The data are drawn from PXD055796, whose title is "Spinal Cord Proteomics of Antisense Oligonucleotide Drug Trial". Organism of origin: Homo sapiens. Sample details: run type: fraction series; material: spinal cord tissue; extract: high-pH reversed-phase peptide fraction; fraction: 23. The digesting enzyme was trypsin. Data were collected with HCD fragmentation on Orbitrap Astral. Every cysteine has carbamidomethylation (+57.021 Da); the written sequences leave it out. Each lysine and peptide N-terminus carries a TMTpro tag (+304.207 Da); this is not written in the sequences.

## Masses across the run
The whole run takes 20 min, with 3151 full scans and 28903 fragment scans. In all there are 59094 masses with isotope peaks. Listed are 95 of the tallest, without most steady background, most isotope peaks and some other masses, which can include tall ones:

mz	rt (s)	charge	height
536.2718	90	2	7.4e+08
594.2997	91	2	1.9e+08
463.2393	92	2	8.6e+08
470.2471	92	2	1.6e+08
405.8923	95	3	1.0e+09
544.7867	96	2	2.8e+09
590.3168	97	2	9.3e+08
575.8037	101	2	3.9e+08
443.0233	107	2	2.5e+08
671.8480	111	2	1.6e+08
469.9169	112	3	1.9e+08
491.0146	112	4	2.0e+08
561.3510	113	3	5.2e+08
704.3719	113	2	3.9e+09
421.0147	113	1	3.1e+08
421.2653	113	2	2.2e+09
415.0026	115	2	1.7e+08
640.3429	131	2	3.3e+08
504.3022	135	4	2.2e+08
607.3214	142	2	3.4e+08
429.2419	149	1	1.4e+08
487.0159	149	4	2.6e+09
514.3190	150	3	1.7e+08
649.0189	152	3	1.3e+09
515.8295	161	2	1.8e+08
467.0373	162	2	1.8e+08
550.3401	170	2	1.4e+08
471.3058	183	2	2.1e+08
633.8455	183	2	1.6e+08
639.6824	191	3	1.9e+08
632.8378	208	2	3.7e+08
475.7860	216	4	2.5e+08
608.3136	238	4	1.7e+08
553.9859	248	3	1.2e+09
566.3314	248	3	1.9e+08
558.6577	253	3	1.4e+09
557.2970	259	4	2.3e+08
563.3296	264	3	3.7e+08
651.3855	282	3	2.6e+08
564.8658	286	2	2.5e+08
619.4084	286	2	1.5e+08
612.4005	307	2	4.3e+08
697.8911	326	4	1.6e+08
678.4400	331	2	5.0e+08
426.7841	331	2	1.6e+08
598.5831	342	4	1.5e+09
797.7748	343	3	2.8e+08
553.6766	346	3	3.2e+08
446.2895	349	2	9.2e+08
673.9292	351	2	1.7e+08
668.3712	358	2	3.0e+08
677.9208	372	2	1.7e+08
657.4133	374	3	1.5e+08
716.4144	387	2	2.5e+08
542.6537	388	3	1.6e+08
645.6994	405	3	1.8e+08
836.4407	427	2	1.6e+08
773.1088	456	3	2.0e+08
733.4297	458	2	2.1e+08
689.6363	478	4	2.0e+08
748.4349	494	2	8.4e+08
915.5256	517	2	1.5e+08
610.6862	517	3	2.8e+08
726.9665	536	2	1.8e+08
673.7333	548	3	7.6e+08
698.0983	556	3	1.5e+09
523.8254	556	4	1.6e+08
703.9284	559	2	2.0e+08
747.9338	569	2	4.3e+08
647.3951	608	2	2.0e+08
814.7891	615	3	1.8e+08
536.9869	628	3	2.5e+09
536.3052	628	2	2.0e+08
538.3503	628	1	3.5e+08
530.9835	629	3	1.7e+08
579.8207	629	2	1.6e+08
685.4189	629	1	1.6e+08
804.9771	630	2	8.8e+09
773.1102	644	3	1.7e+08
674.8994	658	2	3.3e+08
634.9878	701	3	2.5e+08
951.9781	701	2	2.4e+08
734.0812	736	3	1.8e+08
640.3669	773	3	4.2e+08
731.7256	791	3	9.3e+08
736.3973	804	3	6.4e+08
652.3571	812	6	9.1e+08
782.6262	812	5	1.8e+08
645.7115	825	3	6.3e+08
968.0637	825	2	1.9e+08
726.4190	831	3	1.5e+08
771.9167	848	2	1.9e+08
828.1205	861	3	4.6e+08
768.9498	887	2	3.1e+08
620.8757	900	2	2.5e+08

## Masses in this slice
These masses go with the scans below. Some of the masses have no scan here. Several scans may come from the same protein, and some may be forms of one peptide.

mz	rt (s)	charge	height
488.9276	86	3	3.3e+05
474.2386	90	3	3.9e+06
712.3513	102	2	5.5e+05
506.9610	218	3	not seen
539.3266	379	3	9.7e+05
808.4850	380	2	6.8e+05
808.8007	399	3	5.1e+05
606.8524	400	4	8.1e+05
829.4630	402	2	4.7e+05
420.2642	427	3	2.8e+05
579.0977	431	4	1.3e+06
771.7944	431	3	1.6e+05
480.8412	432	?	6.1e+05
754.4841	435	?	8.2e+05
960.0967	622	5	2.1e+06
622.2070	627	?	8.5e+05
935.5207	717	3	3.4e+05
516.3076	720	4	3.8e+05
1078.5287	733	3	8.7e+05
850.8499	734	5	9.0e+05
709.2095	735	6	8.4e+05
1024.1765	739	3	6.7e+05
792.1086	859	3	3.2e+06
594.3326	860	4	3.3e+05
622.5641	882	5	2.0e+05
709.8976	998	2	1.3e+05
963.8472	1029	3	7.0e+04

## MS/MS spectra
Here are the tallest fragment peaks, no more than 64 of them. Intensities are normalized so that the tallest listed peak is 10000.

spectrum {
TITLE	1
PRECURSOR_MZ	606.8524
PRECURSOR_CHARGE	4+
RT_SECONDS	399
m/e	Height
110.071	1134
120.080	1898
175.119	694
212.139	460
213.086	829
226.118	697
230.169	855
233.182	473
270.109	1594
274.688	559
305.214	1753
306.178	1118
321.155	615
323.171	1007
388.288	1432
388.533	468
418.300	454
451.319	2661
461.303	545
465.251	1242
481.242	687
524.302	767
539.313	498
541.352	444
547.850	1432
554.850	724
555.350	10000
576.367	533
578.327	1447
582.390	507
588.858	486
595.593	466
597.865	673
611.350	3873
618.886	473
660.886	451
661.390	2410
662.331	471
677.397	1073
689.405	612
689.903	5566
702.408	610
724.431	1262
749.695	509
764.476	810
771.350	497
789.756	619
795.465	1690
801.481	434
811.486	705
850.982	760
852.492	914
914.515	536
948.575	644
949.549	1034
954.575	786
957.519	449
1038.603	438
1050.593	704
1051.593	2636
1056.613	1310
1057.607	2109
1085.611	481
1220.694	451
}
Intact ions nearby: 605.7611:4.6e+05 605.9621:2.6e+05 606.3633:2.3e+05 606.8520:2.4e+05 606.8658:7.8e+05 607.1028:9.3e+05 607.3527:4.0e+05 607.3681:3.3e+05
Peak assignments: [(451.32, "y1"), (611.35, "y2"), (306.18, "y2^2+"), (724.43, "y3"), (852.49, "y4"), (949.55, "y5"), (465.25, "b1"), (578.33, "b2"), (677.40, "b3"), (555.35, "b4^2+"), (661.39, "b6^2+"), (689.90, "b7^2+"), (850.98, "b10^2+"), (213.09, "internal PD"), (226.12, "internal PQ"), (270.11, "internal PDG"), (323.17, "internal PPQ"), (702.41, "internal KPDG"), (305.21, "tag ion")]
Putative peptide: CIVKPDGPPQLCK
Certainty: 99%

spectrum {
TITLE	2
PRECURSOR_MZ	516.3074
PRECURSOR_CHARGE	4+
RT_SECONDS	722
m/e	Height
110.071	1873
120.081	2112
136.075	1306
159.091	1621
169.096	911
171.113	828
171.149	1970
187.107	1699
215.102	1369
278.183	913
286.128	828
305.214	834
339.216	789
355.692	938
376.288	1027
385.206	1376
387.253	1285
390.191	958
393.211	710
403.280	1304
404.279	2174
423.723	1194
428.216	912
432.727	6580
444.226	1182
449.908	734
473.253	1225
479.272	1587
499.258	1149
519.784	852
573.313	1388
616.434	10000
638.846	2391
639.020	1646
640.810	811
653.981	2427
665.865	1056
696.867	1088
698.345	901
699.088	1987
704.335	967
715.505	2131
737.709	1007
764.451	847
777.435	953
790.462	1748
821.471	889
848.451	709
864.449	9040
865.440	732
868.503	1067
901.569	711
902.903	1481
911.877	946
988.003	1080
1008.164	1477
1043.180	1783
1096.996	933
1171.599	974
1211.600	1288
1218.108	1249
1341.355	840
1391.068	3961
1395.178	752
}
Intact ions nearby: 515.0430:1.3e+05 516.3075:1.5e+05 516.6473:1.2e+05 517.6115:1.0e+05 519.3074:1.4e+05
Peak assignments: [(573.31, "y5"), (355.69, "y6^2+"), (864.45, "y8"), (432.73, "y8^2+"), (638.85, "y12^2+"), (449.91, "y13^3+"), (404.28, "b1"), (616.43, "b3"), (715.51, "b4"), (901.57, "b6"), (499.26, "y4-NH3"), (821.47, "y16-NH3^2+"), (376.29, "a1"), (171.11, "internal VA"), (187.11, "internal DV-CO"), (215.10, "internal DV"), (385.21, "internal VVAD"), (110.07, "imm. H"), (120.08, "imm. F"), (305.21, "tag ion")]
Putative peptide: VLVVADVVVPGHGPPFR
Certainty: 99%

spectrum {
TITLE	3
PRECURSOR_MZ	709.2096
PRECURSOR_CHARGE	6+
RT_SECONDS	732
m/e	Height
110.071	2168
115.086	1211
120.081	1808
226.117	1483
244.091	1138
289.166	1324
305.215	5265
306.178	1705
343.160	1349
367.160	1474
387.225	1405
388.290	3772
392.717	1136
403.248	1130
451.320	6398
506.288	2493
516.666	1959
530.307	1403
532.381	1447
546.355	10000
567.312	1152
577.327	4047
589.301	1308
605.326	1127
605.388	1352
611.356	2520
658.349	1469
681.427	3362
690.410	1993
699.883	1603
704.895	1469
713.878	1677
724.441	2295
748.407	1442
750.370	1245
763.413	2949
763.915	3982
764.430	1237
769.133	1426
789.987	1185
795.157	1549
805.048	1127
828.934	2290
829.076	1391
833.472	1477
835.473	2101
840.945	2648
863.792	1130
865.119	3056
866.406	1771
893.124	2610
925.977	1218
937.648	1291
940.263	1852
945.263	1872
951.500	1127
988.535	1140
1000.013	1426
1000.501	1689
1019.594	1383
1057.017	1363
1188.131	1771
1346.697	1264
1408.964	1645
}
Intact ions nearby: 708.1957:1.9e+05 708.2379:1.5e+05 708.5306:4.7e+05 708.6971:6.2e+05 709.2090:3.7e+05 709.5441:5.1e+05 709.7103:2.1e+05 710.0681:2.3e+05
Peak assignments: [(451.32, "y1"), (611.36, "y2"), (306.18, "y2^2+"), (724.44, "y3"), (658.35, "y9^2+"), (865.12, "y18^3+"), (506.29, "b2"), (577.33, "b3"), (690.41, "b4"), (713.88, "b11^2+"), (763.41, "b12^2+"), (828.93, "b13^2+"), (1000.01, "b17^2+"), (835.47, "y4-NH3"), (925.98, "b16-NH3^2+"), (1057.02, "b18-NH3^2+"), (343.16, "internal VQD"), (367.16, "internal PDGP"), (110.07, "imm. H"), (305.22, "tag ion"), (763.92, "b12^2+ iso1")]
Putative peptide: NSALTVQDVGHVMPGGMMCIVKPDGPPQLCK picked at isotope +1
Certainty: 90%

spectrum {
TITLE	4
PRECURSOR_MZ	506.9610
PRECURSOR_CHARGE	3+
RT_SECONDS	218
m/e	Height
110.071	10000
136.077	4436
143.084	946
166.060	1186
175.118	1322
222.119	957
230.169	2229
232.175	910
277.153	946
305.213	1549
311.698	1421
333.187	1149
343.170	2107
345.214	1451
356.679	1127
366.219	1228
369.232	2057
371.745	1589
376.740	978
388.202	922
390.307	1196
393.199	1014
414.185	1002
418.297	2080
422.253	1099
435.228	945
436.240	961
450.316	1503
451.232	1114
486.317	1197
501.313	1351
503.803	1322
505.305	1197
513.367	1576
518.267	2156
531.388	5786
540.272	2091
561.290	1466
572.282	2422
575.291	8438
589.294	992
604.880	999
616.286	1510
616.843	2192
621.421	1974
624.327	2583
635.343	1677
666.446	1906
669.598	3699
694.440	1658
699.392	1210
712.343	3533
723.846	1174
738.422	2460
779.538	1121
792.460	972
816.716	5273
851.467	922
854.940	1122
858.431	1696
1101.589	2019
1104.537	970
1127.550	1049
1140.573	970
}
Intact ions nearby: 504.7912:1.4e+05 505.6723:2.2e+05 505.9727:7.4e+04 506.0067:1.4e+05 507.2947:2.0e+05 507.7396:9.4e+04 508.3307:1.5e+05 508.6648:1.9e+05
Peak assignments: [(175.12, "y1"), (333.19, "y3"), (518.27, "y5"), (575.29, "y6"), (712.34, "y7"), (356.68, "y7^2+"), (1101.59, "y10"), (418.30, "b1"), (531.39, "b2"), (694.44, "b3"), (501.31, "b6^2+"), (513.37, "b2-H2O"), (390.31, "a1"), (666.45, "a3"), (277.15, "internal LY"), (110.07, "imm. H"), (136.08, "imm. Y"), (305.21, "tag ion")]
Putative peptide: ILYLHGNAGTR
Certainty: 99%

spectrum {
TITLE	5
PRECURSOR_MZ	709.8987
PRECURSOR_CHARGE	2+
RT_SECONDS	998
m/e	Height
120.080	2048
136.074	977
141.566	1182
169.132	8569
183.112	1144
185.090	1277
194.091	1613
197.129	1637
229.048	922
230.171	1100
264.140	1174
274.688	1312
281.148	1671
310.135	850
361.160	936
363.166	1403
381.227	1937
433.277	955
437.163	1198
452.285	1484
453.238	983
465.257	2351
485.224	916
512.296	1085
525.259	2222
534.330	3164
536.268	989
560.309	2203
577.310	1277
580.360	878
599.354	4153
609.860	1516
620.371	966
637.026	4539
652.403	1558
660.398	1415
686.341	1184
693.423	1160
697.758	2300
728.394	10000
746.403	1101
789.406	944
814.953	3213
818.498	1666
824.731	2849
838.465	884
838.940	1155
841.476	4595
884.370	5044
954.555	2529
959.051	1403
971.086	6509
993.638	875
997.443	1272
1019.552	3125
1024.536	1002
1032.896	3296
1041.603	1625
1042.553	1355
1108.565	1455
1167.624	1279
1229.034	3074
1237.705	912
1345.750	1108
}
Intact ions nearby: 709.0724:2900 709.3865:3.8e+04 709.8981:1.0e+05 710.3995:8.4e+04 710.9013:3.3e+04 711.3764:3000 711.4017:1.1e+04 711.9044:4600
Peak assignments: [(281.15, "y2"), (452.29, "b1"), (599.35, "b2"), (728.39, "b3"), (841.48, "b4"), (954.56, "b5"), (1041.60, "b6"), (1237.71, "b8"), (560.31, "y5-H2O"), (120.08, "imm. F"), (136.07, "imm. Y")]
Putative peptide: FFEILSPVY
Certainty: 99%

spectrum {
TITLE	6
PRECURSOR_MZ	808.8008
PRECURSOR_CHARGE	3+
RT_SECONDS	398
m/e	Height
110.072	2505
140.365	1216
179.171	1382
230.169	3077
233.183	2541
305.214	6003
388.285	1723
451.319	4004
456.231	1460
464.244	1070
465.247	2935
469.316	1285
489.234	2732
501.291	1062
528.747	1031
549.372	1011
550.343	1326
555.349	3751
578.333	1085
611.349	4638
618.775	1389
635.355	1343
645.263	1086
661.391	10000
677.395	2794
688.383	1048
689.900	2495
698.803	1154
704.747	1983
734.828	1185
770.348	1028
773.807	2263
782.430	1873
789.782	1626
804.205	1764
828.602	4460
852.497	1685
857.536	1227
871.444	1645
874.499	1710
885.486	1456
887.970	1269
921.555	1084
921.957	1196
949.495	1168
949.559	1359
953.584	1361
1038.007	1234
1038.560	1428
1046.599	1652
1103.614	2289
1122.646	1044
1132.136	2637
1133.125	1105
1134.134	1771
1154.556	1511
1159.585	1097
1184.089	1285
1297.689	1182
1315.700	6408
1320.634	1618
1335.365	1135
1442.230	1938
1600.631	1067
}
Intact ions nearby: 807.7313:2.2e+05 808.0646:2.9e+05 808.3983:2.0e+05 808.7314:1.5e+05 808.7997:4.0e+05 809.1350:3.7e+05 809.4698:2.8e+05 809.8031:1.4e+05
Same neutral mass as scan 1, in a different charge state and at about the same time. The peaks in common include scan 1's b3, b4^2+, b6^2+, b7^2+, y1, y2, y4 and y5.
Peak assignments: [(451.32, "y1"), (611.35, "y2"), (852.50, "y4"), (949.56, "y5"), (1046.60, "y6"), (1103.61, "y7"), (1315.70, "y9"), (874.50, "y10^2+"), (465.25, "b1"), (578.33, "b2"), (677.40, "b3"), (555.35, "b4^2+"), (661.39, "b6^2+"), (689.90, "b7^2+"), (1297.69, "y9-H2O"), (550.34, "a2"), (305.21, "tag ion")]
Putative peptide: CIVKPDGPPQLCK
Certainty: 99%

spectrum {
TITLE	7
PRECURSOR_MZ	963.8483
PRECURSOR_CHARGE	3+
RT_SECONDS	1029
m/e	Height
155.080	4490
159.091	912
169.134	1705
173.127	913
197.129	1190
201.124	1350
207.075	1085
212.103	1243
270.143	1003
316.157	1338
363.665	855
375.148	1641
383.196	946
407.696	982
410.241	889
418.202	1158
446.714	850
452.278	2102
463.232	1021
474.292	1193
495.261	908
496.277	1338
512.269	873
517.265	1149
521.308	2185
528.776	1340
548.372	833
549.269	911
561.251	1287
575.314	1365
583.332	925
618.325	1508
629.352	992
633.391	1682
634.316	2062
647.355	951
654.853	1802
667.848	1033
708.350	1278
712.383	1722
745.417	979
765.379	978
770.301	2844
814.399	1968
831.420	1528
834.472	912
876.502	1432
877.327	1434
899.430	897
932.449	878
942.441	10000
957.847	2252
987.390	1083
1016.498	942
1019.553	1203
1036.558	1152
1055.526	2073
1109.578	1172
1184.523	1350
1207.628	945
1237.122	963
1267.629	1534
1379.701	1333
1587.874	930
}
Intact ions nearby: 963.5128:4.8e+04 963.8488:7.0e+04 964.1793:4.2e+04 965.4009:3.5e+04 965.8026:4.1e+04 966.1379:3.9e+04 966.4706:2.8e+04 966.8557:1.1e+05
Peak assignments: none made
Putative peptide: unknown

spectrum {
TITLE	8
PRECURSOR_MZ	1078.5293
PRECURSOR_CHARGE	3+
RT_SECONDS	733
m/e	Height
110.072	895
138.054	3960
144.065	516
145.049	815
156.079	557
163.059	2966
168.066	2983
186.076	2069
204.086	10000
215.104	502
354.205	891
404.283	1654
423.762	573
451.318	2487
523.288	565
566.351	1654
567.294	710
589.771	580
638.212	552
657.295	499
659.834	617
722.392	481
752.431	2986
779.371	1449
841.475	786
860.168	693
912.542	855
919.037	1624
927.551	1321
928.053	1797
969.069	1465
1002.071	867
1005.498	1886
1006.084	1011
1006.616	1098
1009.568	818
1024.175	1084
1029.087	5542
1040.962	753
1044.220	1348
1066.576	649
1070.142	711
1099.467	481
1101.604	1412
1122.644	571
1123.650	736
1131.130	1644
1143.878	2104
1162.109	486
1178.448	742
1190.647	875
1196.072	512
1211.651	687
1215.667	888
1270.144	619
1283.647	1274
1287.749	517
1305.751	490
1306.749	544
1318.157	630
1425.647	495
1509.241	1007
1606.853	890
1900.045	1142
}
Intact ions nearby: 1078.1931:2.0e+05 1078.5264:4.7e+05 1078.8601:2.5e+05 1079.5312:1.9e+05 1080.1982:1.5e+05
Peak assignments: [(451.32, "y1"), (566.35, "y2"), (752.43, "y3"), (1009.57, "y6"), (1122.64, "y7"), (404.28, "b1"), (138.05, "HexNAc fragment oxonium"), (144.07, "HexNAc fragment oxonium"), (168.07, "HexNAc-2H2O oxonium"), (186.08, "HexNAc-H2O oxonium"), (204.09, "HexNAc oxonium"), (927.55, "Y0^2+"), (1029.09, "Y1^2+"), (1211.65, "Y3^2+"), (928.05, "Y0^2+ iso1"), (1123.65, "y7 iso1")]
Putative peptide: VN[Glycan:HexNAc2Hex6]LTLGSIWDK picked at isotope +1
Certainty: 90%

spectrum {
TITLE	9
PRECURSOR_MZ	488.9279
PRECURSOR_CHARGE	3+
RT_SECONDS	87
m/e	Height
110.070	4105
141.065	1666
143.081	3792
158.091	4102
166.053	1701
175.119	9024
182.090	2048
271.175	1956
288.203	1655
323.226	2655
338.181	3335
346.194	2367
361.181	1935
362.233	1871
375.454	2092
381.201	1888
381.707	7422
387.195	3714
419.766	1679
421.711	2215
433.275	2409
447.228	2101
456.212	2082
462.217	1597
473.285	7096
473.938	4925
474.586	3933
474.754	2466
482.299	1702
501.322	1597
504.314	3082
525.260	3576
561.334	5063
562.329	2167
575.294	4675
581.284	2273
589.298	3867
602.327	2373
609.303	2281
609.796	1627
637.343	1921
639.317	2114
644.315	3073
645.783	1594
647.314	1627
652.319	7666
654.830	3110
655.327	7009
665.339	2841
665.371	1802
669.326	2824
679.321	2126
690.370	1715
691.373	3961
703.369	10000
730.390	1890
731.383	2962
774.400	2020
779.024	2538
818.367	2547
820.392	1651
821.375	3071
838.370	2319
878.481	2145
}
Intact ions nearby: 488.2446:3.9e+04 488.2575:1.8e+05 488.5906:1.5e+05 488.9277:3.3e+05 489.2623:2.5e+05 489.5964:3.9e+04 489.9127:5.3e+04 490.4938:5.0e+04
Peak assignments: [(175.12, "y1"), (288.20, "y2"), (473.29, "y4"), (602.33, "y5"), (703.37, "y6"), (362.23, "b1"), (381.71, "b4^2+"), (525.26, "b7^2+"), (589.30, "b8^2+"), (158.09, "y1-NH3"), (271.18, "y2-NH3")]
Putative peptide: GREDTEGQIR
Certainty: 99%

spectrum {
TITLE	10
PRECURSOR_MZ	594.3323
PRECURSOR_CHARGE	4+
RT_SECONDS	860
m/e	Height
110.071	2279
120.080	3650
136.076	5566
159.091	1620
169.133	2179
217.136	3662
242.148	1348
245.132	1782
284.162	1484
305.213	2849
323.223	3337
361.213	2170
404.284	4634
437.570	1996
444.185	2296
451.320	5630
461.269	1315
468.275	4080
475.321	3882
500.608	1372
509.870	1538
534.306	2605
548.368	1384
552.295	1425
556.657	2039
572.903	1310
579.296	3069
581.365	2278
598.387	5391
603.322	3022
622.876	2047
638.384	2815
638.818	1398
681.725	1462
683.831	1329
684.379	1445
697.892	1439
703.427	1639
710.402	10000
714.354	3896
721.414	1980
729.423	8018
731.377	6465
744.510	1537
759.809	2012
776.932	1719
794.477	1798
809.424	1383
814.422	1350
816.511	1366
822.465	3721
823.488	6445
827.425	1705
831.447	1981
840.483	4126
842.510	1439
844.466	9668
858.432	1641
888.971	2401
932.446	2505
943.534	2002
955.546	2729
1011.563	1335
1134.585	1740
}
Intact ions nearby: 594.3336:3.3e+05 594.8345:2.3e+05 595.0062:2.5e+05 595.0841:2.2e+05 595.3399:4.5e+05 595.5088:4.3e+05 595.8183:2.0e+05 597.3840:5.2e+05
Peak assignments: [(451.32, "y1"), (598.39, "y2"), (729.42, "y3"), (842.51, "y4"), (468.28, "b1"), (581.37, "b2"), (710.40, "b3"), (823.49, "b4"), (888.97, "b12^2+"), (110.07, "imm. H"), (120.08, "imm. F"), (136.08, "imm. Y"), (305.21, "tag ion")]
Putative peptide: YIELMIVNDHLMFK
Certainty: 99%

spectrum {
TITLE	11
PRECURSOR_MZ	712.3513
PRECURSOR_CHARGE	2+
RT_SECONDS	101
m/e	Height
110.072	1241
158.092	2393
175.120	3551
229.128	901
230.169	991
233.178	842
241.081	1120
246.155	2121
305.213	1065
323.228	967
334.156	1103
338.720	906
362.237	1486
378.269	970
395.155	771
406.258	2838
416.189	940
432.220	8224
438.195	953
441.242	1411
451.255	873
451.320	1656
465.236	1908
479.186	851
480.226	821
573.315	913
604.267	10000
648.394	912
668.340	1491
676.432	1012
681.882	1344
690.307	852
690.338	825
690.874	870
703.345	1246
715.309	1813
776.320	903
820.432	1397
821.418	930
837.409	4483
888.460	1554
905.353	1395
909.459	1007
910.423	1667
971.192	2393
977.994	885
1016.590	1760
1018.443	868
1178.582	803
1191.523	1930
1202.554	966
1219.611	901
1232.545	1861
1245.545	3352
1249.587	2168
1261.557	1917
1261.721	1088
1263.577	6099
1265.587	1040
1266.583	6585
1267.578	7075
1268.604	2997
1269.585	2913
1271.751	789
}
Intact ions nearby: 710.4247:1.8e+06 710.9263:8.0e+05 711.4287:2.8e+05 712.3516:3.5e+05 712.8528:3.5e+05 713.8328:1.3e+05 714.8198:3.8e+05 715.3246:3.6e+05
Peak assignments: [(175.12, "y1"), (432.22, "y3"), (604.27, "y5"), (776.32, "y7"), (905.35, "y8"), (1018.44, "y9"), (406.26, "b1"), (648.39, "b3"), (820.43, "b5"), (1249.59, "b9"), (158.09, "y1-NH3"), (1232.55, "b9-NH3"), (378.27, "a1"), (703.35, "prec-H2O^2+"), (305.21, "tag ion")]
Putative peptide: TLEGDGDQER
Certainty: 99%

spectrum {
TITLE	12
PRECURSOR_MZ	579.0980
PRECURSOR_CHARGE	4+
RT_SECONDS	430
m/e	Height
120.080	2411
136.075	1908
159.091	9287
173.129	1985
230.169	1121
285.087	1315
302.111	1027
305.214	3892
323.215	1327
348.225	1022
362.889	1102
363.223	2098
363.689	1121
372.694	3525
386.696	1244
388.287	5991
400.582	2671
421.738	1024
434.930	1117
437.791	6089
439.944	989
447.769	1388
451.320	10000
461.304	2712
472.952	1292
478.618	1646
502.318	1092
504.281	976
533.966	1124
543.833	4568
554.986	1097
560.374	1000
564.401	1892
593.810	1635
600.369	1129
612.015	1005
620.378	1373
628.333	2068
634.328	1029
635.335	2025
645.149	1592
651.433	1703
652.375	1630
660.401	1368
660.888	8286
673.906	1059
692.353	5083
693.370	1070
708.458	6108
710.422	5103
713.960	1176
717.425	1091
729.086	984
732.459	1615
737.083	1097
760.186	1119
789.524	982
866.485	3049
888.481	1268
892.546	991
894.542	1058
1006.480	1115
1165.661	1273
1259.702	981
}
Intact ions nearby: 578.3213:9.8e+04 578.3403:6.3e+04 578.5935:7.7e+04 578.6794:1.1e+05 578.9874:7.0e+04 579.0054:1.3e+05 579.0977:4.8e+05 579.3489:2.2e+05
Peak assignments: [(451.32, "y1"), (564.40, "y2"), (651.43, "y3"), (708.46, "y4"), (894.54, "y5"), (447.77, "y5^2+"), (635.34, "b3"), (692.35, "b4"), (888.48, "b6"), (660.89, "b7^2+"), (710.42, "b8^2+"), (652.38, "b7-NH3^2+"), (866.49, "b11-H2O^2+"), (159.09, "imm. W"), (305.21, "tag ion")]
Putative peptide: ESNGPVKVWGSIK
Certainty: 99%

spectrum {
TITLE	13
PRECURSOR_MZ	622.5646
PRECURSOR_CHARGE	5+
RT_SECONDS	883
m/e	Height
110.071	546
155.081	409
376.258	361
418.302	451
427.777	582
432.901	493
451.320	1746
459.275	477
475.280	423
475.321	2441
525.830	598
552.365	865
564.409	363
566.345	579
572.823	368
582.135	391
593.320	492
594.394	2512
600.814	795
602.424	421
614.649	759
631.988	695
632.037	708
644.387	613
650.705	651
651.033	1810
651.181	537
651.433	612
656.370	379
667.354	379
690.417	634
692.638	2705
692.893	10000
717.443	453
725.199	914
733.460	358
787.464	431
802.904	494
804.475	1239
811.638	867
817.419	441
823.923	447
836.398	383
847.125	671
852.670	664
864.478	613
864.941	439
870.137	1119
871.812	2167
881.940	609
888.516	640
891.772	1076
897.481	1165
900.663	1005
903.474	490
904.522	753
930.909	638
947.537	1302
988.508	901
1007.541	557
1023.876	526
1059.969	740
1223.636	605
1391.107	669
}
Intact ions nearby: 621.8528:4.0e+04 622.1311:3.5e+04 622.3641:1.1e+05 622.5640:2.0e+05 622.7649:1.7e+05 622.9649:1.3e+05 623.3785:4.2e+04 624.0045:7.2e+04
Peak assignments: [(451.32, "y1"), (552.37, "y2"), (651.43, "y3"), (459.28, "y5^2+"), (690.42, "y9^2+"), (650.71, "y15^3+"), (376.26, "b1"), (602.42, "b3"), (717.44, "b4"), (804.48, "b5"), (110.07, "imm. H"), (651.03, "y15^3+ iso1")]
Putative peptide: ALLDSLQLGPDSLTVHLIHEVTK picked at isotope +1
Certainty: 90%

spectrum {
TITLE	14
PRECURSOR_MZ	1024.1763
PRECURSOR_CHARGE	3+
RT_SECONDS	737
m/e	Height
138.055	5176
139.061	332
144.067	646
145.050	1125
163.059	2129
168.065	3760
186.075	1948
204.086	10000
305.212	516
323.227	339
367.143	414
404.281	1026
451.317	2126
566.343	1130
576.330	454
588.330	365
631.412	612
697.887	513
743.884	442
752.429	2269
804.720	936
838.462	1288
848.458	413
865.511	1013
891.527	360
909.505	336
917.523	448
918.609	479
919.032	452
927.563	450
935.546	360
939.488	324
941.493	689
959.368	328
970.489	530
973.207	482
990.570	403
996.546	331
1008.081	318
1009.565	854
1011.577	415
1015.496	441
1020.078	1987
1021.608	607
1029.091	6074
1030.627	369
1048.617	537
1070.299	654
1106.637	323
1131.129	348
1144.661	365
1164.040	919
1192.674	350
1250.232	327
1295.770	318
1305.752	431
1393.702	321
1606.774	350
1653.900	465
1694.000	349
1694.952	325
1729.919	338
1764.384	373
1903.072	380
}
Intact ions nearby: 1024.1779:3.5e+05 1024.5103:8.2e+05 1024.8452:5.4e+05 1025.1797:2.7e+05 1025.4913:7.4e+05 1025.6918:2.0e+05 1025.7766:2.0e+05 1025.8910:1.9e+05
Peak assignments: [(451.32, "y1"), (566.34, "y2"), (752.43, "y3"), (865.51, "y4"), (1009.57, "y6"), (404.28, "b1"), (631.41, "b3"), (138.06, "HexNAc fragment oxonium"), (144.07, "HexNAc fragment oxonium"), (168.07, "HexNAc-2H2O oxonium"), (186.08, "HexNAc-H2O oxonium"), (204.09, "HexNAc oxonium"), (927.56, "Y0^2+"), (1029.09, "Y1^2+"), (305.21, "tag ion")]
Putative peptide: VN[Glycan:HexNAc2Hex5]LTLGSIWDK
Certainty: 90%

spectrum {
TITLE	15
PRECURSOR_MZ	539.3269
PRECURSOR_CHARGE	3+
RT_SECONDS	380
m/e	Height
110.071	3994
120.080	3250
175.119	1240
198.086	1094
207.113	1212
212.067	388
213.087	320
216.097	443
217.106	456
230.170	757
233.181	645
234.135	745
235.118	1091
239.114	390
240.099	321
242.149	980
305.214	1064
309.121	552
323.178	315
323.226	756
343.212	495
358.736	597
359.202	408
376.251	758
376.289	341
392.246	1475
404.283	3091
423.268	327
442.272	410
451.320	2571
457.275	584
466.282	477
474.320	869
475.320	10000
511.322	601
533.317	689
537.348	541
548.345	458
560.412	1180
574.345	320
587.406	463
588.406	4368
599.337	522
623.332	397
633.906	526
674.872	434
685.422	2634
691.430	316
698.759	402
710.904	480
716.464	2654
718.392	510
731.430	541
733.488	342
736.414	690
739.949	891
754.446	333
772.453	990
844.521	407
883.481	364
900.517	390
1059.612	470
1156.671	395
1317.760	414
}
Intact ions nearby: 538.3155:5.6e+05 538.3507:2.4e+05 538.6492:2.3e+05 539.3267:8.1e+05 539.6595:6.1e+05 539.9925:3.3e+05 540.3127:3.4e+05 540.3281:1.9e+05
Peak assignments: [(451.32, "y1"), (685.42, "y3"), (343.21, "y3^2+"), (772.45, "y4"), (900.52, "y5"), (404.28, "b1"), (475.32, "b2"), (588.41, "b3"), (716.46, "b4"), (844.52, "b5"), (754.45, "y4-H2O"), (883.48, "y5-NH3"), (376.29, "a1"), (560.41, "a3"), (198.09, "internal QS-H2O"), (216.10, "internal QS"), (242.15, "internal LQ"), (120.08, "imm. F"), (305.21, "tag ion")]
Putative peptide: VALQQSFSK
Certainty: 99%

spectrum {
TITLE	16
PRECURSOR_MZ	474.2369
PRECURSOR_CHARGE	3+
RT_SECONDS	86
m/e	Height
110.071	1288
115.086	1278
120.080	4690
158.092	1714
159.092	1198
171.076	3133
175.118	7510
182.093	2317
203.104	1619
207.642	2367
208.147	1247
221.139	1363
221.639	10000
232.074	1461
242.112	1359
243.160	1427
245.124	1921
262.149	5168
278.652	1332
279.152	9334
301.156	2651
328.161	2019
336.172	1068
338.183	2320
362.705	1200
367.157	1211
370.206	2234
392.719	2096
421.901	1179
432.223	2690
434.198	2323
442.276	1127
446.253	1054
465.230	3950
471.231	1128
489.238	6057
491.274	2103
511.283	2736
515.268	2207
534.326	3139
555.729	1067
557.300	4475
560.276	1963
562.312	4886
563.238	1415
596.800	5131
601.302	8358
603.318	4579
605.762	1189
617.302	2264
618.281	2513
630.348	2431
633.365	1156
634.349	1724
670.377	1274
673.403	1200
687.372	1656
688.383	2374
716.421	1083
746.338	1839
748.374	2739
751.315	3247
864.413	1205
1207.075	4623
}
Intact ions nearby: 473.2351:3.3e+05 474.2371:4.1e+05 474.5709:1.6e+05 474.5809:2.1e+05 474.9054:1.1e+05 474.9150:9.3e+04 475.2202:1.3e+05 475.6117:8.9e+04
Peak assignments: [(175.12, "y1"), (262.15, "y2"), (434.20, "y4"), (563.24, "y5"), (751.32, "y7"), (864.41, "y8"), (442.28, "b1"), (221.64, "b1^2+"), (557.30, "b2"), (279.15, "b2^2+"), (670.38, "b3"), (158.09, "y1-NH3"), (245.12, "y2-NH3"), (367.16, "y7-H2O^2+"), (370.21, "b4-H2O^2+"), (110.07, "imm. H")]
Putative peptide: HDLSTEGDSR
Certainty: 99%

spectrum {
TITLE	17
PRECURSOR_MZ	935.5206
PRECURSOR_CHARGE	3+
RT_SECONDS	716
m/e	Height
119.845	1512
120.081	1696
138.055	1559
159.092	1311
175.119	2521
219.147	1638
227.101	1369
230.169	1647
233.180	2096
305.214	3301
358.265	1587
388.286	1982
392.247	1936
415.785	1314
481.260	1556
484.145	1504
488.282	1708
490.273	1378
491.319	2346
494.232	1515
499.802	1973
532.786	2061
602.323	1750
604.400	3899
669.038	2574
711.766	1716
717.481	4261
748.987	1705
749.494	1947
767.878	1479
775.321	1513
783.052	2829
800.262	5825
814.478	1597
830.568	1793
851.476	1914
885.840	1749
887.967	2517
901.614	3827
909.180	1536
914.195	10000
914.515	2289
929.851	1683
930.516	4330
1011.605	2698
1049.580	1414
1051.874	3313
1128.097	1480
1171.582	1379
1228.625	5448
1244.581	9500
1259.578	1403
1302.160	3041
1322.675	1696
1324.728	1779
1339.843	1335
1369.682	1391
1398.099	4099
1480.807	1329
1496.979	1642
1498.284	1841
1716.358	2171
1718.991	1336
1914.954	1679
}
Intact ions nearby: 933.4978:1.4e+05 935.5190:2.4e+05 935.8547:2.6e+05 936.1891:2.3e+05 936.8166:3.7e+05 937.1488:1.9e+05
Peak assignments: [(175.12, "y1"), (488.28, "y4"), (392.25, "b1"), (491.32, "b2"), (604.40, "b3"), (717.48, "b4"), (830.57, "b5"), (901.61, "b6"), (1496.98, "b8"), (748.99, "b8^2+"), (914.20, "prec-CH4SO^3+"), (929.85, "prec-NH3^3+"), (120.08, "imm. F"), (305.21, "tag ion"), (749.49, "b8^2+ iso1")]
Putative peptide: SVLLLAYKPM[Oxidation]EGNFEEIAR
Certainty: 99%

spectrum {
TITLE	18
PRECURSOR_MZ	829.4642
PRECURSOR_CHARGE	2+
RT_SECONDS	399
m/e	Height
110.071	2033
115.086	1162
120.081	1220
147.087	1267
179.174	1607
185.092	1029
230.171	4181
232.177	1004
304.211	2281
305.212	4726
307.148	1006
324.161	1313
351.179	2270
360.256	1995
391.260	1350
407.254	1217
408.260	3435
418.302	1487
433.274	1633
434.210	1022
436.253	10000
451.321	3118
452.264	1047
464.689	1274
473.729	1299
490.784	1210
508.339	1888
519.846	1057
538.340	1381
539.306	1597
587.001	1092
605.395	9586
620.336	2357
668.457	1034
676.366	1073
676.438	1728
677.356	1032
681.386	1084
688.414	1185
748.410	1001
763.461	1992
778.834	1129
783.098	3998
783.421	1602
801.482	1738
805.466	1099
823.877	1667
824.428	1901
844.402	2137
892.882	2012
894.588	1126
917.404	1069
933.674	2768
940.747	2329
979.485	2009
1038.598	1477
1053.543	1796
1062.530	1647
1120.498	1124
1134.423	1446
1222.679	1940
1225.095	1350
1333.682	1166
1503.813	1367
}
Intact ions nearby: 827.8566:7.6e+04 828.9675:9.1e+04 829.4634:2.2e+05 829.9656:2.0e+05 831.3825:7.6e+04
Peak assignments: [(451.32, "y1"), (508.34, "y2"), (605.40, "y3"), (676.44, "y4"), (763.46, "y5"), (1038.60, "y8"), (1222.68, "y10"), (436.25, "b1"), (620.34, "b3"), (824.43, "b5"), (1053.54, "b8"), (408.26, "a1"), (120.08, "imm. F"), (305.21, "tag ion")]
Putative peptide: MPSFGASAPGK
Certainty: 99%

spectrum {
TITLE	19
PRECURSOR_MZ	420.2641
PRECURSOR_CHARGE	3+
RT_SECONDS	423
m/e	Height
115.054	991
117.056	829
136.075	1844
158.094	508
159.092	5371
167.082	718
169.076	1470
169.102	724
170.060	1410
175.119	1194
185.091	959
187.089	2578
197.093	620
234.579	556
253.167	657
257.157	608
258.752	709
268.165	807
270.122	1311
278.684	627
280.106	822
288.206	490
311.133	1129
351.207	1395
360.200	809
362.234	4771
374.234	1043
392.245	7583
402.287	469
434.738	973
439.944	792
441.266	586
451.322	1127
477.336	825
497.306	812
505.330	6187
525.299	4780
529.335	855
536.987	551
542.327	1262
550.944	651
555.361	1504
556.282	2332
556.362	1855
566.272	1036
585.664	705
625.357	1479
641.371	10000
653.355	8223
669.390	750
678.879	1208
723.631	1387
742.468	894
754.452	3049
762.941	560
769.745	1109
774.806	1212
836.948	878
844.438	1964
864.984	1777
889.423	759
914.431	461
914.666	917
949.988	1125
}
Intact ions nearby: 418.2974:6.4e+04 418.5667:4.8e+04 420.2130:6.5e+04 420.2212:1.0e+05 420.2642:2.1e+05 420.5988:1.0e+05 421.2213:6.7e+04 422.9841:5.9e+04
Peak assignments: [(175.12, "y1"), (360.20, "y3"), (641.37, "y6"), (754.45, "y7"), (392.25, "b1"), (505.33, "b2"), (158.09, "y1-NH3"), (477.34, "a2")]
Putative peptide: SLLLS[Dehydrated]VNAR
Certainty: 85%

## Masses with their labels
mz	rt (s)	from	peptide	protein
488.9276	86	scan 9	GREDTEGQIR	AHNAK2
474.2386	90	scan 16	HDLSTEGDSR	AHNAK2
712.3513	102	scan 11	TLEGDGDQER	AHNAK2
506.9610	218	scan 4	ILYLHGNAGTR	ABHD12
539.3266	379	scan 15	VALQQSFSK	DIP2B
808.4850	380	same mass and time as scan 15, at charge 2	VALQQSFSK	DIP2B
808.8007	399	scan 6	CIVKPDGPPQLCK	DIP2B
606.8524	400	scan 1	CIVKPDGPPQLCK	DIP2B
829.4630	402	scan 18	MPSFGASAPGK	AHNAK2
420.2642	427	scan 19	SLLLS[Dehydrated]VNAR	GANAB (or a close relative)
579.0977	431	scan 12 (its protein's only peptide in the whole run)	ESNGPVKVWGSIK	SOD1 (rests on one peptide)
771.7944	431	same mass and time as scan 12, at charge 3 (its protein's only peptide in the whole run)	ESNGPVKVWGSIK	SOD1 (rests on one peptide)
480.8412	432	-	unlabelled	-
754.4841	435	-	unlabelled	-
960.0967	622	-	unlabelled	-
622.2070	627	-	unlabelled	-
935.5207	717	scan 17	SVLLLAYKPM[Oxidation]EGNFEEIAR	DDB1
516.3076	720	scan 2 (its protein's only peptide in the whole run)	VLVVADVVVPGHGPPFR	MBLAC1 (rests on one peptide)
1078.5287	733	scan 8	VN[Glycan:HexNAc2Hex6]LTLGSIWDK picked at isotope +1	GANAB
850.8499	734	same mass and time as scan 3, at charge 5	NSALTVQDVGHVMPGGMMCIVKPDGPPQLCK picked at isotope +1	DIP2B
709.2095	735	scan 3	NSALTVQDVGHVMPGGMMCIVKPDGPPQLCK picked at isotope +1	DIP2B
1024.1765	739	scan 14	VN[Glycan:HexNAc2Hex5]LTLGSIWDK	GANAB
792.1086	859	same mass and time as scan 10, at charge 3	YIELMIVNDHLMFK	ADAM22
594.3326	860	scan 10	YIELMIVNDHLMFK	ADAM22
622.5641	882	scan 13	ALLDSLQLGPDSLTVHLIHEVTK picked at isotope +1	GANAB (or a close relative)
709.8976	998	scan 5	FFEILSPVY	PTK2
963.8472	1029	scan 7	unlabelled	-

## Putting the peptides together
- Scans 1, 3, 6 and 15: 3 peptides of Disco-interacting protein 2 homolog B (DIP2B, Q9P265). These scans cover residues 715-745 and 1292-1300 of its 1576 residues.
- Scans 8, 13, 14 and 19: 3 peptides of Isoform 2 of Neutral alpha-glucosidase AB (GANAB, Q14697-2). These scans cover residues 62-84, 165-173 and 192-202 of its 966 residues. 2 of the peptides could also come from a close relative.
- Scans 9, 11, 16 and 18: 4 peptides of Protein AHNAK2 (AHNAK2, Q8IVF2). These scans cover residues 232-241, 572-581, 1170-1180 and 5125-5134 of its 5795 residues.